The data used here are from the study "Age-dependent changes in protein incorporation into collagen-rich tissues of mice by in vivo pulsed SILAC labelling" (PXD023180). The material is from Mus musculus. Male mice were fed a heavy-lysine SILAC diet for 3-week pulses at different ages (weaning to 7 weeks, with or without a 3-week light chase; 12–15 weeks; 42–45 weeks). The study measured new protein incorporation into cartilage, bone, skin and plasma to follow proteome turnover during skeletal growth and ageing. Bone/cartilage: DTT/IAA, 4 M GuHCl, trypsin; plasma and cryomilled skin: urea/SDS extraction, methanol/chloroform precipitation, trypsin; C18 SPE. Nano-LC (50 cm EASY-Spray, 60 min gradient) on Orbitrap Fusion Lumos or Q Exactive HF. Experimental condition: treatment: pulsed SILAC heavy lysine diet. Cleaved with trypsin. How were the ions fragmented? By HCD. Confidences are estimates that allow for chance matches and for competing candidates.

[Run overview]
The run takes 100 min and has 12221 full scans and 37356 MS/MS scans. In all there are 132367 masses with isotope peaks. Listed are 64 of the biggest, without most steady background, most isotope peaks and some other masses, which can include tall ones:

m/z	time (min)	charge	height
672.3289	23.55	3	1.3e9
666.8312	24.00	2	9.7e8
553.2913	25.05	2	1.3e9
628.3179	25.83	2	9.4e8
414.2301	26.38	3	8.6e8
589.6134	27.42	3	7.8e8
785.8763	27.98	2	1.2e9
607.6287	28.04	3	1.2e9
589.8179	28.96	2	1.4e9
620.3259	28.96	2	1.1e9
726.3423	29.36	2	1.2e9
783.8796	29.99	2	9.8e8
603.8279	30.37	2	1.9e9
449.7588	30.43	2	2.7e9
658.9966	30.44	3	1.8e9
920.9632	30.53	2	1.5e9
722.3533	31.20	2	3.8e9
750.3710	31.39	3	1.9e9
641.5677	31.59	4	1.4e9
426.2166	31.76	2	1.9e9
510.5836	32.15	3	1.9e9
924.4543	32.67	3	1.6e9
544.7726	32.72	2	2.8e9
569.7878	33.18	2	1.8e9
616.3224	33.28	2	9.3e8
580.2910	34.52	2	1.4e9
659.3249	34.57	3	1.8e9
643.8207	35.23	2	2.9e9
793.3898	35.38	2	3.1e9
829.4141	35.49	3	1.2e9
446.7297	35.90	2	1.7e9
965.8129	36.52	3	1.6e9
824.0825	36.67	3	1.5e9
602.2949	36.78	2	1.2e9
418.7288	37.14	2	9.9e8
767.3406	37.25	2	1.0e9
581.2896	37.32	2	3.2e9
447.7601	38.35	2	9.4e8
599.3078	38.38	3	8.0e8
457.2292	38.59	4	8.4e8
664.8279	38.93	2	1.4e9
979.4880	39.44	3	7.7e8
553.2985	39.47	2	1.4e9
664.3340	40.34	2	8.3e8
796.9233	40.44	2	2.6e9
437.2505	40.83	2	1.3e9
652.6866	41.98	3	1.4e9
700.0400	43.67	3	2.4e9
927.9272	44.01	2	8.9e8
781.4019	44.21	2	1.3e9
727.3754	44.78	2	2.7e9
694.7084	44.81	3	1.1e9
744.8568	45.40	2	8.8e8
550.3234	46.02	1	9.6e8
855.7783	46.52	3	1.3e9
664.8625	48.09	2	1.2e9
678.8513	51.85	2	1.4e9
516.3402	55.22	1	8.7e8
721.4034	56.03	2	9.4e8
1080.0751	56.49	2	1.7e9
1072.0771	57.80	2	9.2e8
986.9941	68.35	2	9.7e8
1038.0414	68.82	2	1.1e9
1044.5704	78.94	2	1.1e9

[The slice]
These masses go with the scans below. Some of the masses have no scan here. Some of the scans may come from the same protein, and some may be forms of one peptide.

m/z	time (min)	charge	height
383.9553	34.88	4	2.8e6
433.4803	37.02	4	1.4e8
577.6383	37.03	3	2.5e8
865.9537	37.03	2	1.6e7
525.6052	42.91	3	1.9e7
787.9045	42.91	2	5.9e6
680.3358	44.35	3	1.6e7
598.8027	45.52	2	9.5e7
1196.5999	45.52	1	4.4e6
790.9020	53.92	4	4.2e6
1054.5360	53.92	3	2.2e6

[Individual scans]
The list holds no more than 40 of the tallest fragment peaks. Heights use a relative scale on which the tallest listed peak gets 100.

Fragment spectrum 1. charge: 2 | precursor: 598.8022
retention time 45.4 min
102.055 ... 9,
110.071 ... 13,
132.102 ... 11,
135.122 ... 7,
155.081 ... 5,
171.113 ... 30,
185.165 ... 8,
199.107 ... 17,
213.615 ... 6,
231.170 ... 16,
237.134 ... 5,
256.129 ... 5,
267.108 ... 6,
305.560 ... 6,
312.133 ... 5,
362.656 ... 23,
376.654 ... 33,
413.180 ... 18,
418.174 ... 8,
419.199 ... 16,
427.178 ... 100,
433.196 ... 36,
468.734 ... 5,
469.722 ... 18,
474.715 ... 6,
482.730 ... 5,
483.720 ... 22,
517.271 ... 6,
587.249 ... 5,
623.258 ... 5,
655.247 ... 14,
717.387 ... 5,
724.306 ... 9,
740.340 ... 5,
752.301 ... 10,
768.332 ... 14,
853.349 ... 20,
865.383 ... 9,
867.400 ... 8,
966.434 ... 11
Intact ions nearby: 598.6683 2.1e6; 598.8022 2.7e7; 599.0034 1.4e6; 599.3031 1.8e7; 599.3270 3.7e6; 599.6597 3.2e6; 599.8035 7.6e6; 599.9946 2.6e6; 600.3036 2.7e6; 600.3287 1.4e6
Candidates, best first: {"TPGAMEHELVL": "99%"}
Explained peaks: 102.06 is imm. E, 110.07 is imm. H, 132.10 is y1, 155.08 is int(PG), 171.11 is a2, 199.11 is b2, 231.17 is y2, 256.13 is b3, 267.11 is int(EH), 362.66 is b7^2, 418.17 is b8-18^2, 427.18 is b8^2, 474.72 is b9-18^2, 483.72 is b9^2, 587.25 is b6, 623.26 is int(PGAMEH), 724.31 is b7, 853.35 is b8, 966.43 is b9

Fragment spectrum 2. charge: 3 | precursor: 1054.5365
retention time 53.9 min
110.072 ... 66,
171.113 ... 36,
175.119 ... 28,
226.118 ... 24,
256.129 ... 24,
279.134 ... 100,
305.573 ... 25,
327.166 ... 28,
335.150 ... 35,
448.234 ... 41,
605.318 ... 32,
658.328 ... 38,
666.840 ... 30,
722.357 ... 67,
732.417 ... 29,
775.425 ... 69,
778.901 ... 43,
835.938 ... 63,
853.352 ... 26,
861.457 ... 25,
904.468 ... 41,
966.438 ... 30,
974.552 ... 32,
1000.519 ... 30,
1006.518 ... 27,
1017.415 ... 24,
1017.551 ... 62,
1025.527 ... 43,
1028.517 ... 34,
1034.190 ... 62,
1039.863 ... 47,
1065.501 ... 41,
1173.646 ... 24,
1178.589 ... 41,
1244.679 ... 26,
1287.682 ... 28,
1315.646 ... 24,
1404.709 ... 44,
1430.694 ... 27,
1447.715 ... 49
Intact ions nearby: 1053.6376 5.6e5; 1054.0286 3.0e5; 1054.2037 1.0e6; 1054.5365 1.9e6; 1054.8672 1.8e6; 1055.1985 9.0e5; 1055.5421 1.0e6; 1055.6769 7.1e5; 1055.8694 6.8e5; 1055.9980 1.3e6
Candidates, best first: {"TPGAMEHELVLHQLRC[Carbamidomethyl]N[Deamidated]GVLEGIRIC[Carbamidomethyl]R picked at isotope +2": "90%"}
Explained peaks: 110.07 is imm. H, 171.11 is a2, 175.12 is y1, 226.12 is int(PGA), 256.13 is b3, 327.17 is b4, 335.15 is y2, 448.23 is y3, 658.33 is b12^2, 722.36 is b13^2, 778.90 is b14^2, 853.35 is b8, 966.44 is b9, 1065.50 is b10, 1178.59 is b11, 1287.68 is y11, 1315.65 is b12, 1404.71 is b25-17^2, 1430.69 is y12-17, 1447.72 is y12

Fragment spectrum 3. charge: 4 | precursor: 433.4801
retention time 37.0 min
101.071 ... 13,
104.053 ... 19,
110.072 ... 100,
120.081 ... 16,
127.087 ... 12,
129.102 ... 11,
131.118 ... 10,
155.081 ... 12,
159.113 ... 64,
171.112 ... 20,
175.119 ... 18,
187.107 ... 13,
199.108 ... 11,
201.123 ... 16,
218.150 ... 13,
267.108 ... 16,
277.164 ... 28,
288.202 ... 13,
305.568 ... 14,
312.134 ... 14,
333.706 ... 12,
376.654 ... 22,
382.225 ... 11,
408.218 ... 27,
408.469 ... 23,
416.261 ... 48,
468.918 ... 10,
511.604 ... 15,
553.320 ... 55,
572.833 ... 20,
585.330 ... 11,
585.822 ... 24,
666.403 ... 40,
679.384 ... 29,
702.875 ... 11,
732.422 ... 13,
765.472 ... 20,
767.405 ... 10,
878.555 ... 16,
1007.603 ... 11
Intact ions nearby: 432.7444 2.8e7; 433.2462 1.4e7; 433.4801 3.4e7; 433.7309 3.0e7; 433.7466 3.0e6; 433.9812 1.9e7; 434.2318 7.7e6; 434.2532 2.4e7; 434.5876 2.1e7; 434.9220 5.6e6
Against scan 1, this peptide measures about 534.30 Da heavier. The peaks in common include that scan's b2. Moved by the same mass: scan 1's y1 to 666.40 (y5 here), y2 to 765.47 (y6 here).
Candidates, best first: {"TPGAMEHELVLHQLR": "99%"}
Explained peaks: 101.07 is imm. Q, 104.05 is imm. M, 110.07 is imm. H, 127.09 is int(PG-28), 155.08 is int(PG), 171.11 is a2, 175.12 is y1, 199.11 is b2, 267.11 is int(EH), 277.16 is y4^2, 288.20 is y2, 333.71 is y5^2, 382.23 is y9^3, 408.22 is y14^4, 408.47 is y14^4 13C, 416.26 is y3, 468.92 is y11^3, 511.60 is y13^3, 553.32 is y4, 572.83 is y9^2, 666.40 is y5, 702.88 is y11^2, 765.47 is y6, 878.56 is y7, 1007.60 is y8

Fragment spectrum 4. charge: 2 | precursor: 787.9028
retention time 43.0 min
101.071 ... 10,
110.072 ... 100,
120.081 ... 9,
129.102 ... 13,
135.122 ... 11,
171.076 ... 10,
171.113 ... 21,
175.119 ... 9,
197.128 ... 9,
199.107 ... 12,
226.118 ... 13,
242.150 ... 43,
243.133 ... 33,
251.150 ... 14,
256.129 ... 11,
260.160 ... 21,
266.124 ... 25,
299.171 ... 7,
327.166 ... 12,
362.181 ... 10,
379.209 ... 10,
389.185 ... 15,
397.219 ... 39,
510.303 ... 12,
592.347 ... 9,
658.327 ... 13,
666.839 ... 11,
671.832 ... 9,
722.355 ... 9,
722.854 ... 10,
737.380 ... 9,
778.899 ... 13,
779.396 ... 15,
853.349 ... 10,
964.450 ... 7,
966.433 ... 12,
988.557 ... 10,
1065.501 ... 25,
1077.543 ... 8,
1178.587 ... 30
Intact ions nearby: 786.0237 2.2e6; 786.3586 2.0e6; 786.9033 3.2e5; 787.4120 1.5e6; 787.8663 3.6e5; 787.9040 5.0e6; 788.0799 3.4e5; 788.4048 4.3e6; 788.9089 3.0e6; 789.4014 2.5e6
Relative to scan 3, the neutral mass is about 156.10 Da lighter. Recurring here: scan 3's b2. Moved by the same mass: scan 3's y3 to 260.16 (y2 here), y4 to 397.22 (y3 here), y5 to 510.30 (y4 here).
Candidates, best first: {"TPGAMEHELVLHQL": "99%"}
Explained peaks: 101.07 is imm. Q, 110.07 is imm. H, 171.11 is a2, 199.11 is b2, 226.12 is int(PGA), 242.15 is y2-18, 243.13 is y2-17, 251.15 is int(LH), 256.13 is b3, 260.16 is y2, 266.12 is int(HQ), 299.17 is a4, 327.17 is b4, 379.21 is y3-18, 397.22 is y3, 510.30 is y4, 592.35 is y5-17, 658.33 is b12^2, 722.36 is b13^2, 722.85 is b13^2 13C, 737.38 is y13^2, 778.90 is parent-18^2, 779.40 is parent-17^2, 853.35 is b8, 966.43 is b9, 988.56 is y8, 1065.50 is b10, 1178.59 is b11

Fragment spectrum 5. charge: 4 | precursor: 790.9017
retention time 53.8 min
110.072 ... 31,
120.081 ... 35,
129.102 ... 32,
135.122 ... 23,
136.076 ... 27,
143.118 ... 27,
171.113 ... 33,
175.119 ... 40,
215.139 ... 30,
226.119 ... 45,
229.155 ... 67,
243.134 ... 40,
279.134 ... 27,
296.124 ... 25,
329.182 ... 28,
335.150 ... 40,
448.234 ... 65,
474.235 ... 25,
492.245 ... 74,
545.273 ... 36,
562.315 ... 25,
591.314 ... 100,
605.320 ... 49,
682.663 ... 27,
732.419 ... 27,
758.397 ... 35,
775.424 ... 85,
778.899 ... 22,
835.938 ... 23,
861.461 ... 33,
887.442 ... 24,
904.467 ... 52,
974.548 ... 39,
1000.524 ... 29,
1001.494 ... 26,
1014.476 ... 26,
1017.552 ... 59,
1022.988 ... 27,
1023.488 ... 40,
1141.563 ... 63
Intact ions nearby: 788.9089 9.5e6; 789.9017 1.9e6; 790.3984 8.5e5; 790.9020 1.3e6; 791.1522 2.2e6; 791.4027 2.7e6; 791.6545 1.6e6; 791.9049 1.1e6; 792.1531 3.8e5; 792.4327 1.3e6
Candidates, best first: {"TPGAMEHELVLHQLRC[Carbamidomethyl]N[Deamidated]GVLEGIRIC[Carbamidomethyl]R picked at isotope +1": "50%"}
Explained peaks: 110.07 is imm. H, 171.11 is a2, 175.12 is y1, 335.15 is y2, 448.23 is y3, 778.90 is b14^2, 1014.48 is b18-17^2, 1022.99 is b18^2, 1023.49 is b18^2 13C

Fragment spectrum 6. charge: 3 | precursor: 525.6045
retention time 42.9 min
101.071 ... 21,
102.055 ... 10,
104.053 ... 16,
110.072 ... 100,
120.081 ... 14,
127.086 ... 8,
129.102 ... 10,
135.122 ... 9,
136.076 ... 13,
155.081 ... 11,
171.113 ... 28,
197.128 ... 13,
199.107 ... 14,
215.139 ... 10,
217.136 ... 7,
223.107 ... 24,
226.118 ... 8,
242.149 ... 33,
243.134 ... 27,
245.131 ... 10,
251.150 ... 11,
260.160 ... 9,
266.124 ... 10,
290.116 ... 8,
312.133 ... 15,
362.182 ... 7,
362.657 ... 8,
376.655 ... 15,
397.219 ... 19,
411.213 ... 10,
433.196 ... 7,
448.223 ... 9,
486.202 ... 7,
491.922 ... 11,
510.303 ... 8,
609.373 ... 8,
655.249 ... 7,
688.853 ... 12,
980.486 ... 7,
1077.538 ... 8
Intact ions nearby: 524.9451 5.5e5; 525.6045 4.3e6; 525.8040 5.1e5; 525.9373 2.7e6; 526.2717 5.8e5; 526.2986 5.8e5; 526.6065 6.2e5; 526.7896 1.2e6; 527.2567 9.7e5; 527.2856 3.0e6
The same neutral mass as scan 4, in a different charge state and at about the same time. Recurring here: that scan's b2, y2, y3 and y4.
Candidates, best first: {"TPGAMEHELVLHQL": "90%"}
Explained peaks: 101.07 is imm. Q, 102.06 is imm. E, 104.05 is imm. M, 110.07 is imm. H, 127.09 is int(PG-28), 155.08 is int(PG), 171.11 is a2, 199.11 is b2, 226.12 is int(PGA), 242.15 is y2-18, 243.13 is y2-17, 251.15 is int(LH), 260.16 is y2, 266.12 is int(HQ), 362.66 is b7^2, 397.22 is y3, 486.20 is int(PGAME), 491.92 is y13^3, 510.30 is y4, 609.37 is y5, 688.85 is y12^2

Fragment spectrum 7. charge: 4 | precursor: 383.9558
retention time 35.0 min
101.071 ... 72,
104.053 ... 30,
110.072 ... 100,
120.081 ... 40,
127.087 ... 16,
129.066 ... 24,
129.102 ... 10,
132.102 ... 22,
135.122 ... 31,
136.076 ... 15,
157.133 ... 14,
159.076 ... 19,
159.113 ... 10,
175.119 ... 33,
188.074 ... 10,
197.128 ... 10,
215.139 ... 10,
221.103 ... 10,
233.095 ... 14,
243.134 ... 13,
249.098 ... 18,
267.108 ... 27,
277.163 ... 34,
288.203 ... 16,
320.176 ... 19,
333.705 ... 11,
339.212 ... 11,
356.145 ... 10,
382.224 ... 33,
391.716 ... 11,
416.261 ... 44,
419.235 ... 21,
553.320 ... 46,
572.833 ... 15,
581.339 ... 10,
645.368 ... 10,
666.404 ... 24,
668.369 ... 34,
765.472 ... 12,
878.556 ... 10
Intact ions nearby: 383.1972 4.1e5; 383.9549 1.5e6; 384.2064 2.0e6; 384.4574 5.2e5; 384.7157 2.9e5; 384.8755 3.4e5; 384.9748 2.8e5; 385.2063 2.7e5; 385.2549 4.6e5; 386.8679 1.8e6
Relative to scan 3, the neutral mass is about 198.10 Da lighter. The peaks in common include that scan's y4, y4^2, y5, y5^2, y6, y7, y9^2 and y9^3.
Candidates, best first: {"GAMEHELVLHQLR": "99%"}
Explained peaks: 101.07 is a2, 104.05 is imm. M, 110.07 is imm. H, 129.07 is b2, 175.12 is y1, 215.14 is int(EL-28), 243.13 is int(EL), 249.10 is int(EH-18), 267.11 is int(EH), 277.16 is y4^2, 288.20 is y2, 333.71 is y5^2, 382.22 is y9^3, 416.26 is y3, 553.32 is y4, 572.83 is y9^2, 666.40 is y5, 765.47 is y6, 878.56 is y7

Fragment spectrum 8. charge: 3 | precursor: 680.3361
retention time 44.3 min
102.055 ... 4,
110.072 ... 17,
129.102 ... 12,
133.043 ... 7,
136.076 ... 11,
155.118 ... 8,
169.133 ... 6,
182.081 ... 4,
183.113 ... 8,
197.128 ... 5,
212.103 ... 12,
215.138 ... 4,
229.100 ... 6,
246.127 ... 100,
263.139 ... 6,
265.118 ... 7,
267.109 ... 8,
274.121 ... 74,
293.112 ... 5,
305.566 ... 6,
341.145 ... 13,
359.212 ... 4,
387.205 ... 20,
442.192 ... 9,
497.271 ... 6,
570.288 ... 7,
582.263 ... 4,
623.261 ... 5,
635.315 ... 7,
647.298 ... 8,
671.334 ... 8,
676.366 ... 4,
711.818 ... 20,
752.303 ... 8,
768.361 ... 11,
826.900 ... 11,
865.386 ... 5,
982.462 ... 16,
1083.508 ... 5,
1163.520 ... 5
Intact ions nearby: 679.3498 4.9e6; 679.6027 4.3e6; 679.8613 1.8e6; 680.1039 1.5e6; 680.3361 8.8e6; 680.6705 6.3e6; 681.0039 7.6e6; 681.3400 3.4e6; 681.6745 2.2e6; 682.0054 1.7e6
Candidates, best first: {"C[Carbamidomethyl]IIPNETKTPGAMEHELV": "45%", "C[Carbamidomethyl]LIPNETKTPGAMEHELV": "45%"}
The I/L forms fit the peaks equally well.
Explained peaks (first sequence): 102.06 is imm. E, 110.07 is imm. H, 133.04 is a1, 212.10 is int(PN), 246.13 is a2, 267.11 is int(EH), 274.12 is b2, 341.15 is int(PNE), 359.21 is a3, 387.21 is b3, 442.19 is int(PNET), 497.27 is y4, 570.29 is int(PNETK), 623.26 is int(PGAMEH), 671.33 is int(PNETKT), 826.90 is y15^2, 982.46 is y9, 1083.51 is y10

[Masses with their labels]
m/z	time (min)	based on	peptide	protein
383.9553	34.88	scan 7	GAMEHELVLHQLR	Myh4 (or a close relative)
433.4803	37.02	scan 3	TPGAMEHELVLHQLR	Myh4 (or a close relative)
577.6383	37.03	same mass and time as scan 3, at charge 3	TPGAMEHELVLHQLR	Myh4 (or a close relative)
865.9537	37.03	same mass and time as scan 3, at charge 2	TPGAMEHELVLHQLR	Myh4 (or a close relative)
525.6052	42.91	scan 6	TPGAMEHELVLHQL	Myh4 (or a close relative)
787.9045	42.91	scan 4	TPGAMEHELVLHQL	Myh4 (or a close relative)
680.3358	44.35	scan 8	C[Carbamidomethyl]IIPNETKTPGAMEHELV (I or L uncertain)	Myh4 (or a close relative)
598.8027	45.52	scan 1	TPGAMEHELVL	Myh4 (or a close relative)
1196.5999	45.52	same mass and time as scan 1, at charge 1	TPGAMEHELVL	Myh4 (or a close relative)
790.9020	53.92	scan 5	TPGAMEHELVLHQLRC[Carbamidomethyl]N[Deamidated]GVLEGIRIC[Carbamidomethyl]R picked at isotope +1 (only a guess)	Myh4 (or a close relative), if the peptide is right
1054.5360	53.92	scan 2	TPGAMEHELVLHQLRC[Carbamidomethyl]N[Deamidated]GVLEGIRIC[Carbamidomethyl]R picked at isotope +2	Myh4 (or a close relative)

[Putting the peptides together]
- Scans 1, 2, 3, 4, 6, 7 and 8: 6 peptides of Myosin-4 (Myh4, Q5SX39). These scans cover residues 676-710 of its 1939 residues. Each could also come from a close relative. Scan 5 may belong here too.